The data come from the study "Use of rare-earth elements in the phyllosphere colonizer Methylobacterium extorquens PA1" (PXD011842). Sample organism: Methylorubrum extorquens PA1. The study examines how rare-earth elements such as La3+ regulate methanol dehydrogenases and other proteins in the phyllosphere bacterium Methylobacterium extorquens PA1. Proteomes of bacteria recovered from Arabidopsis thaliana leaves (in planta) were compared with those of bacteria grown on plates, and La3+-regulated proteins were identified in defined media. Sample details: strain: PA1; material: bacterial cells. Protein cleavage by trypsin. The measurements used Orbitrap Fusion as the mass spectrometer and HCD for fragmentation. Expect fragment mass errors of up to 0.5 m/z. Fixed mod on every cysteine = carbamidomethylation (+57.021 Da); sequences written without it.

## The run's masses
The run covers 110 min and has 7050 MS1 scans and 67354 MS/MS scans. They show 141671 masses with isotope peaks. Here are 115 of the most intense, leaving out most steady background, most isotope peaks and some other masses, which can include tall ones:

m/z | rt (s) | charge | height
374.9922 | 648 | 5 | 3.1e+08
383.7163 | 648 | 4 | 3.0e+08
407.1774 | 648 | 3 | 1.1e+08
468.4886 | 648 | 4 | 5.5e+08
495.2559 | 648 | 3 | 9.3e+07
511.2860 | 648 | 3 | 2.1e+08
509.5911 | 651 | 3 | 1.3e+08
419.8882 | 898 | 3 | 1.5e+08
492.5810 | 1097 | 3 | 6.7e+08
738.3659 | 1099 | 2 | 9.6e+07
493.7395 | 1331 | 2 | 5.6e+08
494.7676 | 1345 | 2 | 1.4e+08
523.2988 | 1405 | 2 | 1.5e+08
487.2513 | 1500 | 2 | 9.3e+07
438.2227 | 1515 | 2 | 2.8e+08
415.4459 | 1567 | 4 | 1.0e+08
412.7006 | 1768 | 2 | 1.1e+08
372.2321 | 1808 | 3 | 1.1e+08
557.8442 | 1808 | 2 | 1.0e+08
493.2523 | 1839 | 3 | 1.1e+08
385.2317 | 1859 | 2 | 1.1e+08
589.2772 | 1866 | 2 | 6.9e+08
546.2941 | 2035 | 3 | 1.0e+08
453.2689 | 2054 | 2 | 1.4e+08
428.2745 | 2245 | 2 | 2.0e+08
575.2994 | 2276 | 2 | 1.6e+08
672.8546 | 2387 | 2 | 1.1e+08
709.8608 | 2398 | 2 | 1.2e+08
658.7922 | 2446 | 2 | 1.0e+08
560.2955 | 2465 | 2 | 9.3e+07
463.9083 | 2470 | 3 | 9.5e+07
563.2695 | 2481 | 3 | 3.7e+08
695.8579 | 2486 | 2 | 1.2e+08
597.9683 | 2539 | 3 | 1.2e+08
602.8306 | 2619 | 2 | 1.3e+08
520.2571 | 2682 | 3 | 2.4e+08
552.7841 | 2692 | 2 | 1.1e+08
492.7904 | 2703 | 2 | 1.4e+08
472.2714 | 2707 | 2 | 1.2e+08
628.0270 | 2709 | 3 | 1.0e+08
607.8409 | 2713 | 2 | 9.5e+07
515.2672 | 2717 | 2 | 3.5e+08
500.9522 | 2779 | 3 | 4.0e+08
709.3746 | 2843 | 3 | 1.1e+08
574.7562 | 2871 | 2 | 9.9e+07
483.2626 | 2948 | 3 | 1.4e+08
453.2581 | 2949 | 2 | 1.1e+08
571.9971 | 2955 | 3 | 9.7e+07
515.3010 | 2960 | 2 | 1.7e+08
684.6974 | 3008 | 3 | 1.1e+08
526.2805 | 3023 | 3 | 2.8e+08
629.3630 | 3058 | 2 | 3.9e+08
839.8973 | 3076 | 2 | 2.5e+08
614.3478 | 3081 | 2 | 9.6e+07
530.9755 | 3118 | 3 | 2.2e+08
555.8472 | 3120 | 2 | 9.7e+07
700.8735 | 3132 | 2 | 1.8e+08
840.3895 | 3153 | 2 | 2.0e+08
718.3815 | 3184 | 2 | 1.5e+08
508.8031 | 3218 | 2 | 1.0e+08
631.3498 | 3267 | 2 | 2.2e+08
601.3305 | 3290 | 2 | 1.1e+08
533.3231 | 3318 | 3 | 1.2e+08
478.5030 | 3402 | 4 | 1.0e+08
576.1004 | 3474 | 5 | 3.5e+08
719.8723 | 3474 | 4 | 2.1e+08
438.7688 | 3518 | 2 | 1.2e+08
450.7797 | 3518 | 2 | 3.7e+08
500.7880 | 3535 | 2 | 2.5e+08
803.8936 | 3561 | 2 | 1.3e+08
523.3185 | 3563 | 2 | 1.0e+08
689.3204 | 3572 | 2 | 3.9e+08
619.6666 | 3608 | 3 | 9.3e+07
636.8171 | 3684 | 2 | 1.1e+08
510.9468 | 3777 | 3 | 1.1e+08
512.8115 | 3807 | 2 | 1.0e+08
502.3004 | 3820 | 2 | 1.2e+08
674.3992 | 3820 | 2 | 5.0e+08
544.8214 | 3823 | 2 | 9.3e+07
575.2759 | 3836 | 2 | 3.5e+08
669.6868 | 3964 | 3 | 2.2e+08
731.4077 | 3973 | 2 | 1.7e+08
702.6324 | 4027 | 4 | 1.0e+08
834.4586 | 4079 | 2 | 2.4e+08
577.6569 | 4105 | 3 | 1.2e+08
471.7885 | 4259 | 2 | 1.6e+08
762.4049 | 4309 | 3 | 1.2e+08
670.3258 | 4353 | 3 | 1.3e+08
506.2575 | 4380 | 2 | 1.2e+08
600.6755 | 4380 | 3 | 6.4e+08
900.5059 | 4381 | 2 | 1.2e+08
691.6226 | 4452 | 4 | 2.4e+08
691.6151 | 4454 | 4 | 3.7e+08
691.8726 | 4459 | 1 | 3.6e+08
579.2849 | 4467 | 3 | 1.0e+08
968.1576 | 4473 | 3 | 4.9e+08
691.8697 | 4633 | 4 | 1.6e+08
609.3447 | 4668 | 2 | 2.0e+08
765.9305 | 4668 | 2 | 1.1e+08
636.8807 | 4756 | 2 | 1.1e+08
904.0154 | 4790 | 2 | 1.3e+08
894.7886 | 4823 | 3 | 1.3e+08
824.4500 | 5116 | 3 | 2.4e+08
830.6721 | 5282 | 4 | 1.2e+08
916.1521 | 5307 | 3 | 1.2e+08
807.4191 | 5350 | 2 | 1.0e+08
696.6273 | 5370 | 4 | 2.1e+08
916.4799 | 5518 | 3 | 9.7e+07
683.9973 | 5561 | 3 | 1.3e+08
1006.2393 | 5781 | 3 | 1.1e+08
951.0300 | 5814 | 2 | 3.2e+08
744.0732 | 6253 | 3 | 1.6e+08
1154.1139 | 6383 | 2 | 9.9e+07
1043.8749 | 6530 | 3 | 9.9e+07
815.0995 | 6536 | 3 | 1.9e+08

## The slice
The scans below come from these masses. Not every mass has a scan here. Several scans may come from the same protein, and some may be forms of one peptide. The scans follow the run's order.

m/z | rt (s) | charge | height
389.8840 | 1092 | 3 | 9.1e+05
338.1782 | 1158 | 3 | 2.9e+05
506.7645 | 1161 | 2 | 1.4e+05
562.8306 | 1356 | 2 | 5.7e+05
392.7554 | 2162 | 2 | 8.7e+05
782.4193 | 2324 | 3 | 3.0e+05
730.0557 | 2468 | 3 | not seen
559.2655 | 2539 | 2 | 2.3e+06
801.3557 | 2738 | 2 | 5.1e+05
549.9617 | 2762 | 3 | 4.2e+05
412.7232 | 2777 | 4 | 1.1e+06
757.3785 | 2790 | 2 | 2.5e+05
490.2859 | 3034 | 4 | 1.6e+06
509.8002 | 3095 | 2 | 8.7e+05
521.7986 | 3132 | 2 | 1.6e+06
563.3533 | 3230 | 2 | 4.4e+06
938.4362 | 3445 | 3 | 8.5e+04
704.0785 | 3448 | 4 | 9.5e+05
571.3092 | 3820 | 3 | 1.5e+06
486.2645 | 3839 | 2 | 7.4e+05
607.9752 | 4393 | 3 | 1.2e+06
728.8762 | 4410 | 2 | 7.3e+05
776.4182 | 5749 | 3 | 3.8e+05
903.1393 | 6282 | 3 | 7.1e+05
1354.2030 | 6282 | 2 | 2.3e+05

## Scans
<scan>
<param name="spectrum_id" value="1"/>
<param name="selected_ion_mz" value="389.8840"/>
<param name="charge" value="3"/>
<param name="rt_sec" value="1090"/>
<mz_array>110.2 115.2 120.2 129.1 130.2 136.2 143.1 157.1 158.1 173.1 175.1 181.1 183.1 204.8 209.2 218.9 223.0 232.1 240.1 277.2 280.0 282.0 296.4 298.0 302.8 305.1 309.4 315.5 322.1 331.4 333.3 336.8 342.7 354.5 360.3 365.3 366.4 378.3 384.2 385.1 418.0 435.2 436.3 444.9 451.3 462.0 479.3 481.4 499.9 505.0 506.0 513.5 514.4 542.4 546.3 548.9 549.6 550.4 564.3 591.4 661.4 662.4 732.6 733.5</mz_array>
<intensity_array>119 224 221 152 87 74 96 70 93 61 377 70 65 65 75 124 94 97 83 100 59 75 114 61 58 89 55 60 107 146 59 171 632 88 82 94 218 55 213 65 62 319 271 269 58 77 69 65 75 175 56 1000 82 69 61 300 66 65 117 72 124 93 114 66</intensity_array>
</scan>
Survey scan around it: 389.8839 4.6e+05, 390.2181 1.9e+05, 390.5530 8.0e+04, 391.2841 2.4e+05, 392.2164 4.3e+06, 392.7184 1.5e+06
Candidate: AAHRAPELFR
Estimated probability: 99%
From: Phosphoenolpyruvate carboxylase (TK0001_0777, A0A2N9AJ52, Methylorubrum extorquens)
Labelled peaks: 110.2 is Imm-H | 120.2 is Imm-F | 143.1 is b2 | 157.1 is y1-H2O | 175.1 is y1 | 218.9 is b4++ | 280.0 is b3 | 302.8 is b6++ | 305.1 is y2-NH3 | 322.1 is y2 | 331.4 is y5++ | 342.7 is y8+++ | 435.2 is y3 | 444.9 is y7++ | 513.5 is y8++ | 546.3 is y4-H2O | 548.9 is y9++ | 564.3 is y4 | 661.4 is y5

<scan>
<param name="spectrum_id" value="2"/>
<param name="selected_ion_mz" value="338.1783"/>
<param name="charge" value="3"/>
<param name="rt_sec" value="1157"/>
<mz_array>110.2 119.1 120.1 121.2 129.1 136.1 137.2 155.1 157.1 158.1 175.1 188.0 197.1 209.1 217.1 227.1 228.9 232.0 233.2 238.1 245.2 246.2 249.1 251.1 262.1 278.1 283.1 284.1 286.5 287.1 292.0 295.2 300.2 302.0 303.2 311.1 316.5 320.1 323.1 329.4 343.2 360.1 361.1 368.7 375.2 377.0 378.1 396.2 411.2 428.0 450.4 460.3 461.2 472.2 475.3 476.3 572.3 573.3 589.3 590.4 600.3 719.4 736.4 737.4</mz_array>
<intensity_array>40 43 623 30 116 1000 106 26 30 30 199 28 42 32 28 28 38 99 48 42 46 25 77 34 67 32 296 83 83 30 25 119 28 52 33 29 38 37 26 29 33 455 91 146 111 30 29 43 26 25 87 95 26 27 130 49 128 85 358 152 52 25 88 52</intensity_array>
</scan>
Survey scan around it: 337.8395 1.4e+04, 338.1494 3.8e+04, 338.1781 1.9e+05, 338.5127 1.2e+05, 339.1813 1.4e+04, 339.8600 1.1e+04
Candidate: IYFNDKGR
Estimated probability: 99%
From: SsrA-binding protein (smpB, A9VYY7, Methylorubrum extorquens)
Labelled peaks: 120.1 is Imm-F | 136.1 is Imm-Y | 175.1 is y1 | 232.0 is y2 | 238.1 is y4++ | 249.1 is a2 | 295.2 is y5++ | 360.1 is y3 | 361.1 is y3 M+1 | 368.7 is y6++ | 396.2 is a3 | 450.4 is y7++ | 475.3 is y4 | 476.3 is y4 M+1 | 589.3 is y5 | 590.4 is y5 M+1 | 736.4 is y6 | 737.4 is y6 M+1

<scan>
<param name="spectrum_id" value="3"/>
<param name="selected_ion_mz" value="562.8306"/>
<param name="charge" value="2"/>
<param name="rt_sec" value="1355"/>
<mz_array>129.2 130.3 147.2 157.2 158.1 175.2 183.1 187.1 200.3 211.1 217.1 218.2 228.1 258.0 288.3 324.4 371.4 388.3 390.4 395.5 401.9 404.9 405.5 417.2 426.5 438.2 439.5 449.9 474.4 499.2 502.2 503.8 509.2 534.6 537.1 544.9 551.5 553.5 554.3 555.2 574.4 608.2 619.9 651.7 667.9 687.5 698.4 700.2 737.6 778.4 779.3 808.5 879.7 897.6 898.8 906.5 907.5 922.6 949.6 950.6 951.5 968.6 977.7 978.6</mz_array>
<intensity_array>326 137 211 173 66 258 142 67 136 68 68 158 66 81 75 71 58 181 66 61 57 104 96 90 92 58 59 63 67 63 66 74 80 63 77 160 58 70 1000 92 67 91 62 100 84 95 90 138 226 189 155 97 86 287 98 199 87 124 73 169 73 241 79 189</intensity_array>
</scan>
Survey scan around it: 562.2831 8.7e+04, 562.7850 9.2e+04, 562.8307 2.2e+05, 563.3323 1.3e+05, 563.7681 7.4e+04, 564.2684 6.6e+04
Candidate: RAPIIGEAAAR
Estimated probability: 99%
From: Phosphoenolpyruvate carboxylase (TK0001_0777, A0A2N9AJ52, Methylorubrum extorquens)
Labelled peaks: 129.2 is a1 | 157.2 is y1-H2O | 175.2 is y1 | 200.3 is a2 | 211.1 is b2-NH3 | 388.3 is y4 | 404.9 is b8++ | 438.2 is b4 | 551.5 is b5 | 574.4 is y6 | 687.5 is y7 | 737.6 is b7 | 808.5 is b8 | 897.6 is y9 | 898.8 is y9 M+1 | 922.6 is a10 | 950.6 is b10 | 968.6 is y10

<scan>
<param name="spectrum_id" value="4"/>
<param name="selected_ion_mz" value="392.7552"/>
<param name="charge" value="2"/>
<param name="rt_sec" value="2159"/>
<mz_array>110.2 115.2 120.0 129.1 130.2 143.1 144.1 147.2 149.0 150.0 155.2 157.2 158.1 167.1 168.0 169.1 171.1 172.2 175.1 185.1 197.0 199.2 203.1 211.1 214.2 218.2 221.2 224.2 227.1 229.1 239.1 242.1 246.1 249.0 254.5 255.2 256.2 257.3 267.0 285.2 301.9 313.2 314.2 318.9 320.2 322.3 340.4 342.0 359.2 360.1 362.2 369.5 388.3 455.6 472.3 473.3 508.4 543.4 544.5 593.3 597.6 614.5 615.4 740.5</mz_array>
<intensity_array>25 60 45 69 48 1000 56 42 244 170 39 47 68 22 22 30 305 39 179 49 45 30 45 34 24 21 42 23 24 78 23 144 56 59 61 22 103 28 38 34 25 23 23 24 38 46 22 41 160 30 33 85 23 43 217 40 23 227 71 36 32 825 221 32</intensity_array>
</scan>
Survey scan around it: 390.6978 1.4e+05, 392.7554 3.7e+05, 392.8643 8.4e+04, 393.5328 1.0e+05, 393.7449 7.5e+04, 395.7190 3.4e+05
Candidate: AVAALIAR
Estimated probability: 99%
From: Phosphoenolpyruvate carboxylase (TK0001_0777, A0A2N9AJ52, Methylorubrum extorquens)
Labelled peaks: 143.1 is a2 | 158.1 is y1-NH3 | 171.1 is b2 | 175.1 is y1 | 214.2 is a3 | 224.2 is b3-H2O | 229.1 is y2-NH3 | 242.1 is b3 | 246.1 is y2 | 285.2 is a4 | 313.2 is b4 | 359.2 is y3 | 360.1 is y3 M+1 | 472.3 is y4 | 473.3 is y4 M+1 | 543.4 is y5 | 544.5 is y5 M+1 | 614.5 is y6 | 615.4 is y6 M+1

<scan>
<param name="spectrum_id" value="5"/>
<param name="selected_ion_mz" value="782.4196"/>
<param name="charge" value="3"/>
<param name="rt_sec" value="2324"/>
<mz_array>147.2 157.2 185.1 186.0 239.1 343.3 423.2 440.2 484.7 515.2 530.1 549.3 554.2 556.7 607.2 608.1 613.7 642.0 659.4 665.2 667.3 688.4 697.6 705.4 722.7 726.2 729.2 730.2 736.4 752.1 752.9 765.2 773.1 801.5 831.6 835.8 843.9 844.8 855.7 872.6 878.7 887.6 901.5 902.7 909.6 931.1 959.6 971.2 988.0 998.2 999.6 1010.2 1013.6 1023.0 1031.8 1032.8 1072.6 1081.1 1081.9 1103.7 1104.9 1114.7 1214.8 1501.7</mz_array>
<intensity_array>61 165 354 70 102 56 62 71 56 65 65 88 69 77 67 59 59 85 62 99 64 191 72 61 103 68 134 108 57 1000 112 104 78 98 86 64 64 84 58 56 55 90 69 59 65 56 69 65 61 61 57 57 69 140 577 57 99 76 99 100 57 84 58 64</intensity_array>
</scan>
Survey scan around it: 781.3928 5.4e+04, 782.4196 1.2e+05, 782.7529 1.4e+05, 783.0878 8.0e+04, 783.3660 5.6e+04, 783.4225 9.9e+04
Candidate: ALVSNSSGKGNVQGGSTLTQQLAK
Estimated probability: 99%
From: PBP1A family penicillin-binding protein (KEC54_04640, A0AAX3WJL1, Methylorubrum extorquens)
Labelled peaks: 147.2 is y1 | 157.2 is a2 | 185.1 is b2 | 343.3 is a4 | 549.3 is b12-H2O++ or b12-NH3++ | 554.2 is b6-H2O | 659.4 is b7 | 688.4 is y6 | 722.7 is b16++ or y14++ | 773.1 is b17++ | 801.5 is y7 | 843.9 is y17++ | 887.6 is y18++ | 901.5 is b10 | 902.7 is y8 | 931.1 is y19++ | 988.0 is y20++ | 1023.0 is y21-H2O++ or y21-NH3++ | 1031.8 is y21++ | 1081.1 is y22++ | 1103.7 is y11 | 1104.9 is y11 M+1 | 1114.7 is b12 | 1501.7 is y15

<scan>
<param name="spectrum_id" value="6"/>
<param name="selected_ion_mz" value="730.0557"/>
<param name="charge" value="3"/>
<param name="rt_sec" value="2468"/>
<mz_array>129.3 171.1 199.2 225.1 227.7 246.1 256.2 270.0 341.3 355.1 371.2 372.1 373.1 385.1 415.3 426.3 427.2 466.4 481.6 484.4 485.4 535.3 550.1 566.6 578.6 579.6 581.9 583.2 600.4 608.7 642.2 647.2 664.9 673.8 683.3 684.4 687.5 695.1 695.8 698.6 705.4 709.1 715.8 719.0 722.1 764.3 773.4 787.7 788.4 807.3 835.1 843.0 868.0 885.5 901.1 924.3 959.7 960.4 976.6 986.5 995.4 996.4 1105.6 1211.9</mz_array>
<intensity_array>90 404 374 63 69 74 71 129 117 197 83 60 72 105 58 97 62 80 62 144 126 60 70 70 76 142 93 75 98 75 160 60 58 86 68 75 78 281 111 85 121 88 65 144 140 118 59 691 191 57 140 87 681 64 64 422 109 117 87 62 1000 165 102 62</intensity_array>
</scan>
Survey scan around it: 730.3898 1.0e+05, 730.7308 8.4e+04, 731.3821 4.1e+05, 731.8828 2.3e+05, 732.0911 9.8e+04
Candidate: unassigned

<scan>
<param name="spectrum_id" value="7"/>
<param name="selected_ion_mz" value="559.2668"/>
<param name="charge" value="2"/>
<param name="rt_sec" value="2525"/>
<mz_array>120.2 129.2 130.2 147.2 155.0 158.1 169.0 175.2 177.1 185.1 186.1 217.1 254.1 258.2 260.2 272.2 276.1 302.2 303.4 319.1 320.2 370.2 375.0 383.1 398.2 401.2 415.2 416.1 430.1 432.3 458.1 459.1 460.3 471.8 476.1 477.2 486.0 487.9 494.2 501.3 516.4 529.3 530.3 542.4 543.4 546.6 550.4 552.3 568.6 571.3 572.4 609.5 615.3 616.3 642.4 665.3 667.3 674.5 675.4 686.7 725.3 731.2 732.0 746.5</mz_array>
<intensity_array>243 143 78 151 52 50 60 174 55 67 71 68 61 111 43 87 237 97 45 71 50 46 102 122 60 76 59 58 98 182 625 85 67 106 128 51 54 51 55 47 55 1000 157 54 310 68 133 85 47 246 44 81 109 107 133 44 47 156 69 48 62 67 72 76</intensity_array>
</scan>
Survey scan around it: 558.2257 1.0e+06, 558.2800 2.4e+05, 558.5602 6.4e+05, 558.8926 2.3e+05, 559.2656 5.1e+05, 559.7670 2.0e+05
Candidate: unidentified

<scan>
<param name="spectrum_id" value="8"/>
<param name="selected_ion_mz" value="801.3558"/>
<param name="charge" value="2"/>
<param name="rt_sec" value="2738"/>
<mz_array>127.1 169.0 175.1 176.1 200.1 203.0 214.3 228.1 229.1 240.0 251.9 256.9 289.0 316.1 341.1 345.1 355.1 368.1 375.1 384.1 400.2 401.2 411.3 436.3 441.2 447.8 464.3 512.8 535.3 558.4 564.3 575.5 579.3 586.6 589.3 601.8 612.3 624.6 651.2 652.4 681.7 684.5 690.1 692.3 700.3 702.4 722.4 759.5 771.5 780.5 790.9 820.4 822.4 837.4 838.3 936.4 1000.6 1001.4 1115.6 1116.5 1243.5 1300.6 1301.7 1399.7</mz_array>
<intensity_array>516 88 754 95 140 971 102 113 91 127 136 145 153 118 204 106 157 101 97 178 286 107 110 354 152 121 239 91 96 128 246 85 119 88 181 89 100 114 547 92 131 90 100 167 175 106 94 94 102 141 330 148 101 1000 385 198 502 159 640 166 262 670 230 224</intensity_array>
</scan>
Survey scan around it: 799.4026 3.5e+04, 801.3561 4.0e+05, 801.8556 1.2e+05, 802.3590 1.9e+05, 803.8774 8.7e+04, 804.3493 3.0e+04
Candidate: AMVGGADYGESQFNR
Estimated probability: 99%
From: PBP1A family penicillin-binding protein (KEC54_04640, A0AAX3WJL1, Methylorubrum extorquens)
Labelled peaks: 175.1 is y1 or a2 | 203.0 is b2 | 289.0 is y2 | 341.1 is b4-H2O | 436.3 is y3 | 558.4 is y9++ | 564.3 is y4 | 651.2 is y5 | 700.3 is y13++ | 780.5 is y6 | 820.4 is y7-NH3 | 822.4 is b9 | 837.4 is y7 | 838.3 is y7 M+1 | 1000.6 is y8 | 1115.6 is y9 | 1116.5 is y9 M+1 | 1243.5 is y11 | 1300.6 is y12 | 1301.7 is y12 M+1 | 1399.7 is y13

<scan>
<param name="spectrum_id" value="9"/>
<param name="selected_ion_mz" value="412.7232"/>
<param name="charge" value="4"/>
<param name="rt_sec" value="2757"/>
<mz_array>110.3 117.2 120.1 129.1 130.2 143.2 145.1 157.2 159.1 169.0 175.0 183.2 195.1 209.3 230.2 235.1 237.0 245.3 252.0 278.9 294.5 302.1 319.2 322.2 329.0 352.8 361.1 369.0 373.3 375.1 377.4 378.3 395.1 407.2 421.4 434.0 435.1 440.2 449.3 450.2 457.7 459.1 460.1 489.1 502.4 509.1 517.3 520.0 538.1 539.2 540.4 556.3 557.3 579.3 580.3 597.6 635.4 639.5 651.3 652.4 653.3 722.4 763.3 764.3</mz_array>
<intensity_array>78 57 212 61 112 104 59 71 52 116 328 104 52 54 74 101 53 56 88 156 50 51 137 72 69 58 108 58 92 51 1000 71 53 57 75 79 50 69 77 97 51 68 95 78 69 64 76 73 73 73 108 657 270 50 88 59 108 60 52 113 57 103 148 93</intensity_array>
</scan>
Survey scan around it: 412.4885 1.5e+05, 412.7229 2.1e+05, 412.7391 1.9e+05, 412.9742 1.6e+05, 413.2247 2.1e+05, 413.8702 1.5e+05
Candidate: SGIAAHGLSNALPHFR
Estimated probability: 90%
From: Phosphoenolpyruvate carboxylase (TK0001_0777, A0A2N9AJ52, Methylorubrum extorquens)
Labelled peaks: 117.2 is a2 | 120.1 is Imm-F | 145.1 is b2 | 157.2 is y1-H2O | 175.0 is y1 | 278.9 is y4++ | 322.2 is y2 | 556.3 is y4 | 557.3 is y4 M+1 | 652.4 is y5-NH3 | 653.3 is y5-NH3 M+1 | 722.4 is y6-H2O

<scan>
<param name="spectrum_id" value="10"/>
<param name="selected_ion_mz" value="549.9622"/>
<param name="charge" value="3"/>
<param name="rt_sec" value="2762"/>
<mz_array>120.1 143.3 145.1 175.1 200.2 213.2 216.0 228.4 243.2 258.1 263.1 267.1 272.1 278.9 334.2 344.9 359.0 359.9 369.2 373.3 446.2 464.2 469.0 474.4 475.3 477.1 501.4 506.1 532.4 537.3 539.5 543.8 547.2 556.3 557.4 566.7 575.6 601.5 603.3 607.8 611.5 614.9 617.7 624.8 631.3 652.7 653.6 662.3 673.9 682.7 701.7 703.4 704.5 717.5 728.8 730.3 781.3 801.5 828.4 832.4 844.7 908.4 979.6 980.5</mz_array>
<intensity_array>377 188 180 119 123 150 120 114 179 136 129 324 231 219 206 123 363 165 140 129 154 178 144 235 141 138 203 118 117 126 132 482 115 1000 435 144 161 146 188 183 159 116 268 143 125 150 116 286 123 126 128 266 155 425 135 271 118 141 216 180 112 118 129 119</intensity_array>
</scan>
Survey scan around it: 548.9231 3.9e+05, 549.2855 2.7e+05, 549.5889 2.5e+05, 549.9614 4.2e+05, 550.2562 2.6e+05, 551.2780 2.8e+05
The same neutral mass as scan 9, at another charge and at about the same time. Recurring here: that scan's b2, y1, y4 and y4++.
Candidate: SGIAAHGLSNALPHFR
Estimated probability: 99%
From: Phosphoenolpyruvate carboxylase (TK0001_0777, A0A2N9AJ52, Methylorubrum extorquens)
Labelled peaks: 120.1 is Imm-F | 145.1 is b2 | 175.1 is y1 | 258.1 is b3 | 278.9 is y4++ | 537.3 is b6 | 556.3 is y4 | 557.4 is y4 M+1 | 624.8 is y11++ | 908.4 is b10 | 979.6 is b11

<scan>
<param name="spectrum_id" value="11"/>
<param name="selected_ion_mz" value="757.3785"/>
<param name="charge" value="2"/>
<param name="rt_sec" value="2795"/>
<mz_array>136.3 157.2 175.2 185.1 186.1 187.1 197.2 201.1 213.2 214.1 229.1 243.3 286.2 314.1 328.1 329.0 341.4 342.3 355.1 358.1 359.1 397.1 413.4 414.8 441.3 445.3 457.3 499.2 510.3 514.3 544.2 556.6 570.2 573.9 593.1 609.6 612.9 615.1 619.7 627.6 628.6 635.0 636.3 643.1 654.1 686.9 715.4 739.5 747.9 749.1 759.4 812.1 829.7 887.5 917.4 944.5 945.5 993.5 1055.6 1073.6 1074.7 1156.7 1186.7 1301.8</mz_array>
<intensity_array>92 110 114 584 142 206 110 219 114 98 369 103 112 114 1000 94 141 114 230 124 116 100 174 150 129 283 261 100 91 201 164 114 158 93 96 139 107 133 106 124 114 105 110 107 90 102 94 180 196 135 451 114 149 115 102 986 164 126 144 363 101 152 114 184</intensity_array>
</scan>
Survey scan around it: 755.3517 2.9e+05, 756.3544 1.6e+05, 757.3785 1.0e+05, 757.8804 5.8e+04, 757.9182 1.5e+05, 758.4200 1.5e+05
Candidate: VIDLEGEPTDAAQR
Estimated probability: 99%
From: Phosphoenolpyruvate carboxylase (TK0001_0777, A0A2N9AJ52, Methylorubrum extorquens)
Labelled peaks: 157.2 is y1-H2O | 175.2 is y1 | 185.1 is a2 | 213.2 is b2 | 286.2 is y2-NH3 | 328.1 is b3 | 413.4 is a4 | 441.3 is b4 | 445.3 is y4 | 570.2 is b5 | 627.6 is b6 | 887.5 is y8 | 944.5 is y9 | 945.5 is y9 M+1 | 1055.6 is y10-H2O | 1073.6 is y10 | 1074.7 is y10 M+1 | 1186.7 is y11 | 1301.8 is y12

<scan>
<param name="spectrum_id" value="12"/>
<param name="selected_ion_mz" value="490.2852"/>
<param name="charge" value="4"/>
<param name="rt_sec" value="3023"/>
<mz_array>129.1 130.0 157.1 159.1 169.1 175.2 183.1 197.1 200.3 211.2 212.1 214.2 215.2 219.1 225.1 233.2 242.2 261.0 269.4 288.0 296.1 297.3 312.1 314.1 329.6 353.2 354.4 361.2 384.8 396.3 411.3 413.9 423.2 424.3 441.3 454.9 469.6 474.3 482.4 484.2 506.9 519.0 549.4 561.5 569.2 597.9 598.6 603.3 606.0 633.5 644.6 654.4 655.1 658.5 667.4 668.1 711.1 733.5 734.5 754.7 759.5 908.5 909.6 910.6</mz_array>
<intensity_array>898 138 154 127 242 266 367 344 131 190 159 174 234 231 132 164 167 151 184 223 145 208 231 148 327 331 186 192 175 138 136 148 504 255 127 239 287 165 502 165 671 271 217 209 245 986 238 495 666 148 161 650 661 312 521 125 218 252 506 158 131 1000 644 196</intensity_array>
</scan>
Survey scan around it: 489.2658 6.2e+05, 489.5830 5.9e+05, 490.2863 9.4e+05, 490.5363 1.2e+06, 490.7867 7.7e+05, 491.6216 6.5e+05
Candidate: QLAGAPLLGTKPSLEAVHR
Estimated probability: 99%
From: Phosphoenolpyruvate carboxylase (TK0001_0777, A0A2N9AJ52, Methylorubrum extorquens)
Labelled peaks: 175.2 is y1 | 214.2 is a2 | 225.1 is b2-NH3 | 242.2 is b2 | 312.1 is y2 | 411.3 is y3 | 441.3 is b5 | 454.9 is y8++ | 482.4 is y4 | 506.9 is y14+++ | 519.0 is y9++ | 597.9 is y11++ | 633.5 is b7-H2O | 654.4 is y12++ | 711.1 is y13++ | 759.5 is y14++ | 908.5 is y8 | 909.6 is y8 M+1

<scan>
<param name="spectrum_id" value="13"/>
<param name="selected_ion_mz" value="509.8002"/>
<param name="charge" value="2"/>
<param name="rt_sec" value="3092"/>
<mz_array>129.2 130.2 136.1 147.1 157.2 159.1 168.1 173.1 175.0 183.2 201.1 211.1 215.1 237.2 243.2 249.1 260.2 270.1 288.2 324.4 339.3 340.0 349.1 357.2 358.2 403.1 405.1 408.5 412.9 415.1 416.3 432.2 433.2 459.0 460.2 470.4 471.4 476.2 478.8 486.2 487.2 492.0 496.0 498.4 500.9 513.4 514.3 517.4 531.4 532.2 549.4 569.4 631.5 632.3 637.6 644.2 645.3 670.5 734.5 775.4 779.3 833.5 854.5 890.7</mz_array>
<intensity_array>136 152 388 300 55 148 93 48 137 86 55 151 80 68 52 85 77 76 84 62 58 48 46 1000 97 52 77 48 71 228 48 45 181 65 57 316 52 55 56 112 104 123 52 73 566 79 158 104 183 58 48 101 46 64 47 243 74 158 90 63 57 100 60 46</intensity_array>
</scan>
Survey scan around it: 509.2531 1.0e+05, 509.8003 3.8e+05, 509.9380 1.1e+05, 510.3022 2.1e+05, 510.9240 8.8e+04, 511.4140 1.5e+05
Candidate: QGYTVIPLK
Estimated probability: 99%
From: SsrA-binding protein (smpB, A9VYY7, Methylorubrum extorquens)
Labelled peaks: 129.2 is y1-H2O | 130.2 is y1-NH3 | 136.1 is Imm-Y | 147.1 is y1 | 168.1 is b2-H2O | 243.2 is y2-NH3 | 260.2 is y2 | 339.3 is y3-H2O | 349.1 is b3 | 357.2 is y3 | 358.2 is y3 M+1 | 432.2 is b4-H2O | 433.2 is b4-NH3 | 470.4 is y4 | 471.4 is y4 M+1 | 500.9 is precursor-H2O++ | 531.4 is b5-H2O | 549.4 is b5 | 569.4 is y5 | 670.5 is y6 | 833.5 is y7 | 854.5 is b8-H2O | 890.7 is y8

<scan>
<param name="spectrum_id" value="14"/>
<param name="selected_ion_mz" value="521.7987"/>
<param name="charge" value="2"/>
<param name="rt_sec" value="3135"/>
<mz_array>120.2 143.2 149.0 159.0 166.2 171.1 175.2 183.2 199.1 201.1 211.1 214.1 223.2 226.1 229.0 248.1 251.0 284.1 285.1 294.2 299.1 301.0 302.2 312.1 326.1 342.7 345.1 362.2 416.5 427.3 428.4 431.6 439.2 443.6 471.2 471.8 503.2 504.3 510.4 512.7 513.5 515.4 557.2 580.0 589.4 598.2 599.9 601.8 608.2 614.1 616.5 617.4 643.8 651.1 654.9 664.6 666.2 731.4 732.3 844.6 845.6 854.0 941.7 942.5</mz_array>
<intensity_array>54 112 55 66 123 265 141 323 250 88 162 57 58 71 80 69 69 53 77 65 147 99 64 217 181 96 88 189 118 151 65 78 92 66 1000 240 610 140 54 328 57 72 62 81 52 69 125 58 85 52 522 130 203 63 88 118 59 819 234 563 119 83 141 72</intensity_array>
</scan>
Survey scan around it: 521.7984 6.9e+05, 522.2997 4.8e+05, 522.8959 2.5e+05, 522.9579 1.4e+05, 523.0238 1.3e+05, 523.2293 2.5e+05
Candidate: TPLDLSIQR
Estimated probability: 99%
From: PBP1A family penicillin-binding protein (KEC54_04640, A0AAX3WJL1, Methylorubrum extorquens)
Labelled peaks: 171.1 is a2 | 175.2 is y1 | 199.1 is b2 | 294.2 is b3-H2O | 312.1 is b3 | 427.3 is b4 | 471.2 is y8++ | 503.2 is y4 | 504.3 is y4 M+1 | 512.7 is precursor-H2O++ | 616.5 is y5 | 617.4 is y5 M+1 | 731.4 is y6 | 732.3 is y6 M+1 | 844.6 is y7 | 845.6 is y7 M+1

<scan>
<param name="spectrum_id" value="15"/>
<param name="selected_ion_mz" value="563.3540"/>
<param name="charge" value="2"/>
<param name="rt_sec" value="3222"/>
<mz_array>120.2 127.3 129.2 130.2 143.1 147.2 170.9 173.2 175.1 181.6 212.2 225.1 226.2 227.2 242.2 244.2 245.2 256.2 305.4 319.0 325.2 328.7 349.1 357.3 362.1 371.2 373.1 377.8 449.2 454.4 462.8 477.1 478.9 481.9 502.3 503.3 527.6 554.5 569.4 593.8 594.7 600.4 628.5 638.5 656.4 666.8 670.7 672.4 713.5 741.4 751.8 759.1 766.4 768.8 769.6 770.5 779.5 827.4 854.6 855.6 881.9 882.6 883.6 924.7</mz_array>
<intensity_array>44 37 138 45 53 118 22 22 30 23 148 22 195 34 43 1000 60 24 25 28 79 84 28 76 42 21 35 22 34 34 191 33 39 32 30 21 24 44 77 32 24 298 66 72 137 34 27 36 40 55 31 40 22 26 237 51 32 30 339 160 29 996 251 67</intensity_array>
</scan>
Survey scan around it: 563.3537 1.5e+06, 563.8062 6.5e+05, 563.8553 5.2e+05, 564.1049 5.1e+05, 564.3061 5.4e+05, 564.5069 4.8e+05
Candidate: RLGIESIIPK
Estimated probability: 80%
Lower-ranked matches: something else (20%)
Labelled peaks: 129.2 is a1 or y1-H2O | 147.2 is y1 | 226.2 is y2-H2O | 242.2 is a2 | 244.2 is y2 | 328.7 is b6++ | 357.3 is y3 | 569.4 is b5 | 638.5 is b6-H2O | 656.4 is b6 | 769.6 is b7 | 770.5 is b7 M+1 | 854.6 is a8 | 882.6 is b8 | 883.6 is b8 M+1

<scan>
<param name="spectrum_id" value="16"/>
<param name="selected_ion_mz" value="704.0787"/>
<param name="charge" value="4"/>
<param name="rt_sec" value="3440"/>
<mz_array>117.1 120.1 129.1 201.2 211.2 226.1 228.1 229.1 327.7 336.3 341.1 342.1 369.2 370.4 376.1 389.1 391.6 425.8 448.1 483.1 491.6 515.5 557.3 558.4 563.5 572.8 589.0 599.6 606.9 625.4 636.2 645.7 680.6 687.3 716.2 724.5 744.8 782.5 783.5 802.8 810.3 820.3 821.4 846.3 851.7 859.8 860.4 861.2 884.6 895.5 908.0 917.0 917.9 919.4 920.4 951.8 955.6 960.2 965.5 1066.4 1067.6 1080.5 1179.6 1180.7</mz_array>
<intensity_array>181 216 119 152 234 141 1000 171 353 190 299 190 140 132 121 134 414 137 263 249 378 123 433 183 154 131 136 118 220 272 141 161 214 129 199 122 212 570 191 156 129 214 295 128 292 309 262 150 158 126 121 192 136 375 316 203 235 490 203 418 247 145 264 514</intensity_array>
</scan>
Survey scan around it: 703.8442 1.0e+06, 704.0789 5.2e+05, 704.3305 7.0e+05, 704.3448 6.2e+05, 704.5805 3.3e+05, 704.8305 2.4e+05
Candidate: STRPDPQISLDDEFEQACVAANHGR
Estimated probability: 99%
From: Phosphoenolpyruvate carboxylase (TK0001_0777, A0A2N9AJ52, Methylorubrum extorquens)
Labelled peaks: 120.1 is Imm-F | 327.7 is b6++ | 369.2 is y3 | 391.6 is b7++ | 483.1 is y4 | 557.3 is b5 | 558.4 is b5 M+1 | 606.9 is y11++ | 625.4 is y6 | 680.6 is y12++ | 724.5 is y7 | 744.8 is y13++ | 782.5 is b7 | 783.5 is b7 M+1 | 802.8 is y14++ | 859.8 is y15++ | 884.6 is y8 | 895.5 is b8 | 955.6 is y9 | 960.2 is y17++ | 965.5 is b17++ or b9-NH3 | 1080.5 is y19++

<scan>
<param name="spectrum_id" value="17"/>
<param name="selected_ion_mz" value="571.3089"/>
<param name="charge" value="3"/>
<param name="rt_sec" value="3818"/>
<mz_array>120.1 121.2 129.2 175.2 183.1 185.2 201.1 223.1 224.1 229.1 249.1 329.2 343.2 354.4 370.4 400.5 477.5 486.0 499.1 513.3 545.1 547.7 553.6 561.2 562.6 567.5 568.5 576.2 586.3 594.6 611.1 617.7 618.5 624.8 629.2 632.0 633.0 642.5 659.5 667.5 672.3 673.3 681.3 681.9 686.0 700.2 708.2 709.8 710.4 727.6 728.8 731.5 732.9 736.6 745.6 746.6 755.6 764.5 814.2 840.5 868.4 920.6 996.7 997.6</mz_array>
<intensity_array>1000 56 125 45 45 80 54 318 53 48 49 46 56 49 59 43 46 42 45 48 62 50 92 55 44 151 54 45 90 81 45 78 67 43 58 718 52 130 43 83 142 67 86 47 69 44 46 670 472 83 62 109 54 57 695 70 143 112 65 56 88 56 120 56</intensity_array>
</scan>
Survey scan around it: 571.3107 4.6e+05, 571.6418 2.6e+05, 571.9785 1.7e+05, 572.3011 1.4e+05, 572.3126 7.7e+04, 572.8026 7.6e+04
Candidate: VREISGIIQHEVGAFG
Estimated probability: 99%
From: Phosphoenolpyruvate carboxylase (TK0001_0777, A0A2N9AJ52, Methylorubrum extorquens)
Labelled peaks: 120.1 is Imm-F | 223.1 is y2 | 567.5 is b10++ or b5-H2O | 632.0 is b11++ | 642.5 is b6 | 681.3 is b12++ | 709.8 is b13++ | 727.6 is a7 | 745.6 is b14++ | 755.6 is b7 | 996.7 is b9 | 997.6 is b9 M+1

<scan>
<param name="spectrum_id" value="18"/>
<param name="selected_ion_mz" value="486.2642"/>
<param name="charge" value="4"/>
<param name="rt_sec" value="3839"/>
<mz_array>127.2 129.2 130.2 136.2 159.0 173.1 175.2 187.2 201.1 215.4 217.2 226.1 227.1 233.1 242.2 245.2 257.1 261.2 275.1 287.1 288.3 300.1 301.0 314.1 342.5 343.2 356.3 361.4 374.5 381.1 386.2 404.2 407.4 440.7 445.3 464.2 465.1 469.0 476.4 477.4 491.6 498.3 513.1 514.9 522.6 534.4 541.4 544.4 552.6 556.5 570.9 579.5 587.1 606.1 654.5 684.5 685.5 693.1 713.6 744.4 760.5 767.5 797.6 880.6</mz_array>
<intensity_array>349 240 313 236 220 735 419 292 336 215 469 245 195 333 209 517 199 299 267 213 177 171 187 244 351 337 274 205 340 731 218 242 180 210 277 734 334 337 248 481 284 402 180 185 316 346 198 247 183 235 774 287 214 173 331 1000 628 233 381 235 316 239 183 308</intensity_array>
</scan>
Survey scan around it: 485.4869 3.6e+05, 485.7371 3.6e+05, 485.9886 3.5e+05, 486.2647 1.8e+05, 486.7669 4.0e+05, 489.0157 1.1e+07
Candidate: EAGFAVTVTEGPVNPVKAR
Estimated probability: 80%
Lower-ranked matches: something else (20%)
From: DUF411 domain-containing protein (KEC54_05640, A0AAX3WJM2, Methylorubrum extorquens), if the peptide is right
Labelled peaks: 173.1 is a2 | 175.2 is y1 | 201.1 is b2 | 356.3 is y3-H2O or y10+++ | 374.5 is y3 | 476.4 is b5 | 684.5 is y6 | 880.6 is y8

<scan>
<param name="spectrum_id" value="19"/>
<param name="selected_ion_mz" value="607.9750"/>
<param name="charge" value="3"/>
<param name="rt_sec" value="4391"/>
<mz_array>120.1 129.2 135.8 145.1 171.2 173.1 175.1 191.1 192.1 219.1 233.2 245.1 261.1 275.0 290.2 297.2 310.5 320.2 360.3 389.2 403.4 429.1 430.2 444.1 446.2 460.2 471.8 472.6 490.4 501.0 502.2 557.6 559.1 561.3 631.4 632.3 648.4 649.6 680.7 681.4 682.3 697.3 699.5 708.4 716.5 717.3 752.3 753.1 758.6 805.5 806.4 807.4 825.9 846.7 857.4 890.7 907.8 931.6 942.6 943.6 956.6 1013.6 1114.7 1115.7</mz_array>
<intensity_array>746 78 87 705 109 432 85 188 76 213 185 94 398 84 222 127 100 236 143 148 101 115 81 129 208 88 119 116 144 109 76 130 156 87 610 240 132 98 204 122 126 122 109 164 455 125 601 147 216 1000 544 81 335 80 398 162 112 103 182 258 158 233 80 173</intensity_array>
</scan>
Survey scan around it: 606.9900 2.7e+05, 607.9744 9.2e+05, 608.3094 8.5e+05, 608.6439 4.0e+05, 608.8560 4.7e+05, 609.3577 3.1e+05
Candidate: TAFAAVFTAHPTFGMPR
Estimated probability: 99%
From: Phosphoenolpyruvate carboxylase (TK0001_0777, A0A2N9AJ52, Methylorubrum extorquens)
Labelled peaks: 120.1 is Imm-F | 145.1 is a2 | 173.1 is b2 | 175.1 is y1 | 320.2 is b3 | 403.4 is y3 or y7++ | 460.2 is y4 | 471.8 is y8++ | 561.3 is b6 | 631.4 is y11++ | 682.3 is b13++ | 708.4 is y6 or b7 | 716.5 is y13++ | 752.3 is y14++ | 805.5 is y7 | 806.4 is y7 M+1 | 825.9 is y15++ | 942.6 is y8 | 1013.6 is y9

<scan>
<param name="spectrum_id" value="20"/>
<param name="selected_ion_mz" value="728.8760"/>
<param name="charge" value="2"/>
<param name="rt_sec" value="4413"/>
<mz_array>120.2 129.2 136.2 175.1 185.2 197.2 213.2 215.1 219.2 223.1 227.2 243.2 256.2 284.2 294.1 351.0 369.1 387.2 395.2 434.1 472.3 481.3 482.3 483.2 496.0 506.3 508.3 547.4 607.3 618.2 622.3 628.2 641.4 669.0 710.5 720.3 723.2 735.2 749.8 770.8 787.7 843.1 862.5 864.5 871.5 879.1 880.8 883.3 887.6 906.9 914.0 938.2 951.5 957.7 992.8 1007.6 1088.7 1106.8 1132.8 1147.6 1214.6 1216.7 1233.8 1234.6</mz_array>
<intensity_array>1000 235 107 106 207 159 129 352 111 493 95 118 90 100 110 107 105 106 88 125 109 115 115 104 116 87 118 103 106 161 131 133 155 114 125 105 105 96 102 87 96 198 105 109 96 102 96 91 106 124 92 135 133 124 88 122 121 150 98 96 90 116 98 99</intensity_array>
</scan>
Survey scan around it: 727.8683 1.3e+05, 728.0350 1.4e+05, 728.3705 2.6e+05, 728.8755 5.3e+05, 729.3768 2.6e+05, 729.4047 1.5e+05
Candidate: EISGIIQHEVGAFG
Estimated probability: 99%
From: Phosphoenolpyruvate carboxylase (TK0001_0777, A0A2N9AJ52, Methylorubrum extorquens)
Labelled peaks: 120.2 is Imm-F | 215.1 is a2 | 223.1 is y2 | 243.2 is b2 | 294.1 is y3 | 351.0 is y4 | 369.1 is b4-H2O | 387.2 is b4 | 472.3 is a5 | 482.3 is b5-H2O | 957.7 is y9 | 1007.6 is b9 | 1088.7 is b10-H2O | 1214.6 is y12 | 1216.7 is b12-H2O | 1234.6 is b12

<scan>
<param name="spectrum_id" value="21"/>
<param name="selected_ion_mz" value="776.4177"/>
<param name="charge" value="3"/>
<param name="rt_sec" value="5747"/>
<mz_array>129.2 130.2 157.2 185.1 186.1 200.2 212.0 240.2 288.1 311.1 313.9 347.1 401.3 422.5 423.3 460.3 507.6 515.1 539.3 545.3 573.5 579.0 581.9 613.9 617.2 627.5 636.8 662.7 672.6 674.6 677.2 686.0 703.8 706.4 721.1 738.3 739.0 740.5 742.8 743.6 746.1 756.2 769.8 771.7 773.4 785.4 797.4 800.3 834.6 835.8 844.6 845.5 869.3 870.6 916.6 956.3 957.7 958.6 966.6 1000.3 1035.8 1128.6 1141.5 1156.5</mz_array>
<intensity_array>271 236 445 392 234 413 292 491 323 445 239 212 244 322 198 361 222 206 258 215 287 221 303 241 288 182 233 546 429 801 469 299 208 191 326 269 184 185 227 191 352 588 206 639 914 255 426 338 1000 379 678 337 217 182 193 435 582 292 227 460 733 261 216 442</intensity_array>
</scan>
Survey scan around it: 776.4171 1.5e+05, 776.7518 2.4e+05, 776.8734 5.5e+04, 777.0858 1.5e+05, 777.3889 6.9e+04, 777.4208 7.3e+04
Candidate: EQASEDPFRNPVLAVTLAITR
Estimated probability: 99%
From: Phosphoenolpyruvate carboxylase (TK0001_0777, A0A2N9AJ52, Methylorubrum extorquens)
Labelled peaks: 157.2 is y1-H2O | 240.2 is b2-H2O | 460.3 is y4 | 545.3 is b5 | 573.5 is y5 | 579.0 is b10-H2O++ | 627.5 is b11-H2O++ | 674.6 is y6 | 686.0 is b12++ | 742.8 is b13++ | 773.4 is y7 | 834.6 is y15++ | 844.6 is y8 | 845.5 is y8 M+1 | 957.7 is y9 | 958.6 is y9 M+1 | 1000.3 is y18++ | 1035.8 is y19++

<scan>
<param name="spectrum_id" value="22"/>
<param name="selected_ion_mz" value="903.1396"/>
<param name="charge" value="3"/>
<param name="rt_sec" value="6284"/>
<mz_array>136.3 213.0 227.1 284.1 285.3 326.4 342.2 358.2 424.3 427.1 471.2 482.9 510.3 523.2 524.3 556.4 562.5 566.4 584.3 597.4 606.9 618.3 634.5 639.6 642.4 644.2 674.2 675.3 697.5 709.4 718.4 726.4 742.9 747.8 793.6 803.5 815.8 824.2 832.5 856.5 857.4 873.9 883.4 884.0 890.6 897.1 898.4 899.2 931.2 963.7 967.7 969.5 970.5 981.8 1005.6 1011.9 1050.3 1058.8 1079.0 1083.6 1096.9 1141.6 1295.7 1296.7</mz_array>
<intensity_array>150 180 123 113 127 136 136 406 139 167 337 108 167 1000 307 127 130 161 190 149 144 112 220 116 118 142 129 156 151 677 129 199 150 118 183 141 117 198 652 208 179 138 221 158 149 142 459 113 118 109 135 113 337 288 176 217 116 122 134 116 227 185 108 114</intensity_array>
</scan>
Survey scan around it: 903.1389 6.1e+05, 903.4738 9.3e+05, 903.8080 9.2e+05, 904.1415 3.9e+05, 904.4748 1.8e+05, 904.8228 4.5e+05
Candidate: LLDEIYPVTPDPTLGLNFGEPPGPR
Estimated probability: 99%
From: Phosphoenolpyruvate carboxylase (TK0001_0777, A0A2N9AJ52, Methylorubrum extorquens)
Labelled peaks: 342.2 is b3 | 471.2 is b4 | 523.2 is y5 | 524.3 is y5 M+1 | 556.4 is a5 | 566.4 is b5-H2O | 584.3 is b5 | 709.4 is y7 | 726.4 is y14++ | 832.5 is y16++ | 856.5 is y8 | 970.5 is y9 | 1083.6 is y10 | 1141.6 is b10

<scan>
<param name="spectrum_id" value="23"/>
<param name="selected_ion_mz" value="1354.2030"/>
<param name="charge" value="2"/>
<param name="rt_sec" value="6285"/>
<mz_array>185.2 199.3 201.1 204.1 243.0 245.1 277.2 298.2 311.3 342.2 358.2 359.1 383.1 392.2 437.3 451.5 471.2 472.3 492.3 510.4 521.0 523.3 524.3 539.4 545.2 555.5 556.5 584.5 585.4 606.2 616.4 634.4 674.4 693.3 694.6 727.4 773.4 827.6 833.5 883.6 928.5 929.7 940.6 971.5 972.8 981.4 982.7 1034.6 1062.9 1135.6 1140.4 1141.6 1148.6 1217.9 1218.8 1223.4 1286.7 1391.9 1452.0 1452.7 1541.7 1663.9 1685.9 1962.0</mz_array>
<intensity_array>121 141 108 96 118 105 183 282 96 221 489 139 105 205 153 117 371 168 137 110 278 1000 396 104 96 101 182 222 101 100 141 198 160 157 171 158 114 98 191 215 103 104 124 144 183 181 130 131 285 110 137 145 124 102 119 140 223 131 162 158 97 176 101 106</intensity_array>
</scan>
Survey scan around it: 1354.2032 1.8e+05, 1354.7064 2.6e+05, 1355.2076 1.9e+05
The same neutral mass as scan 22, at another charge and at about the same time. The peaks in common include scan 22's b3, b4, b5, b10 and y5.
Candidate: LLDEIYPVTPDPTLGLNFGEPPGPR
Estimated probability: 90%
From: Phosphoenolpyruvate carboxylase (TK0001_0777, A0A2N9AJ52, Methylorubrum extorquens)
Labelled peaks: 199.3 is a2 | 311.3 is y3-H2O | 342.2 is b3 | 471.2 is b4 | 523.3 is y5 | 524.3 is y5 M+1 | 556.5 is a5 | 584.5 is b5 | 585.4 is b5 M+1 | 634.4 is y6-H2O | 981.4 is y19++ | 1062.9 is y20++ | 1140.4 is y11 | 1141.6 is b10 | 1452.0 is y14 | 1663.9 is y16

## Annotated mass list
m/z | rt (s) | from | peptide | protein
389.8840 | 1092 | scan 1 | AAHRAPELFR | Phosphoenolpyruvate carboxylase (A0A2N9AJ52)
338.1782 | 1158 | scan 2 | IYFNDKGR | smpB
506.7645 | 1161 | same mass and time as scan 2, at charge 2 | IYFNDKGR | smpB
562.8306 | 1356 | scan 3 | RAPIIGEAAAR | Phosphoenolpyruvate carboxylase (A0A2N9AJ52)
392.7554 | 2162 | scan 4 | AVAALIAR | Phosphoenolpyruvate carboxylase (A0A2N9AJ52)
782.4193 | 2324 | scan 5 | ALVSNSSGKGNVQGGSTLTQQLAK | PBP1A family penicillin-binding protein (A0AAX3WJL1)
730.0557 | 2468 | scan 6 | unassigned | -
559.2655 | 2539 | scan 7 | unassigned | -
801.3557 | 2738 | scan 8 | AMVGGADYGESQFNR | PBP1A family penicillin-binding protein (A0AAX3WJL1)
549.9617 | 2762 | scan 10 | SGIAAHGLSNALPHFR | Phosphoenolpyruvate carboxylase (A0A2N9AJ52)
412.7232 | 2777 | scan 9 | SGIAAHGLSNALPHFR | Phosphoenolpyruvate carboxylase (A0A2N9AJ52)
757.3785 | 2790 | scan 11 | VIDLEGEPTDAAQR | Phosphoenolpyruvate carboxylase (A0A2N9AJ52)
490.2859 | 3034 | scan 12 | QLAGAPLLGTKPSLEAVHR | Phosphoenolpyruvate carboxylase (A0A2N9AJ52)
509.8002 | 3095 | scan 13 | QGYTVIPLK | smpB
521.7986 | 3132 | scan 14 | TPLDLSIQR | PBP1A family penicillin-binding protein (A0AAX3WJL1)
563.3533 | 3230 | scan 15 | RLGIESIIPK (uncertain) | -
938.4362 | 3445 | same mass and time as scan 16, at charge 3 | STRPDPQISLDDEFEQACVAANHGR | Phosphoenolpyruvate carboxylase (A0A2N9AJ52)
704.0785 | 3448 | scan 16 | STRPDPQISLDDEFEQACVAANHGR | Phosphoenolpyruvate carboxylase (A0A2N9AJ52)
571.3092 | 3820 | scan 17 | VREISGIIQHEVGAFG | Phosphoenolpyruvate carboxylase (A0A2N9AJ52)
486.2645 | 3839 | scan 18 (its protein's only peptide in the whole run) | EAGFAVTVTEGPVNPVKAR (uncertain) | DUF411 domain-containing protein (A0AAX3WJM2), if the peptide is right (rests on one peptide)
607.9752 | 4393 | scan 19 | TAFAAVFTAHPTFGMPR | Phosphoenolpyruvate carboxylase (A0A2N9AJ52)
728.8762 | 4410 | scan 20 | EISGIIQHEVGAFG | Phosphoenolpyruvate carboxylase (A0A2N9AJ52)
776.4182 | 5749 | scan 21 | EQASEDPFRNPVLAVTLAITR | Phosphoenolpyruvate carboxylase (A0A2N9AJ52)
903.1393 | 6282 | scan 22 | LLDEIYPVTPDPTLGLNFGEPPGPR | Phosphoenolpyruvate carboxylase (A0A2N9AJ52)
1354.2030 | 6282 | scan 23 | LLDEIYPVTPDPTLGLNFGEPPGPR | Phosphoenolpyruvate carboxylase (A0A2N9AJ52)

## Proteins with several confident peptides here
- Scans 1, 3, 4, 9, 10, 11, 12, 16, 17, 19, 20, 21, 22 and 23: 12 peptides of Phosphoenolpyruvate carboxylase (TK0001_0777, A0A2N9AJ52, Methylorubrum extorquens). These scans cover residues 47-67, 144-168, 178-213, 306-324, 368-383, 396-409, 762-771, 921-945 and 968-983 of its 983 residues.
- Scans 2 and 13: 2 peptides of SsrA-binding protein (smpB, A9VYY7, Methylorubrum extorquens). These scans cover residues 104-120 of its 157 residues.
- Scans 5, 8 and 14: 3 peptides of PBP1A family penicillin-binding protein (KEC54_04640, A0AAX3WJL1, Methylorubrum extorquens). These scans cover residues 155-178, 340-348 and 383-397 of its 765 residues.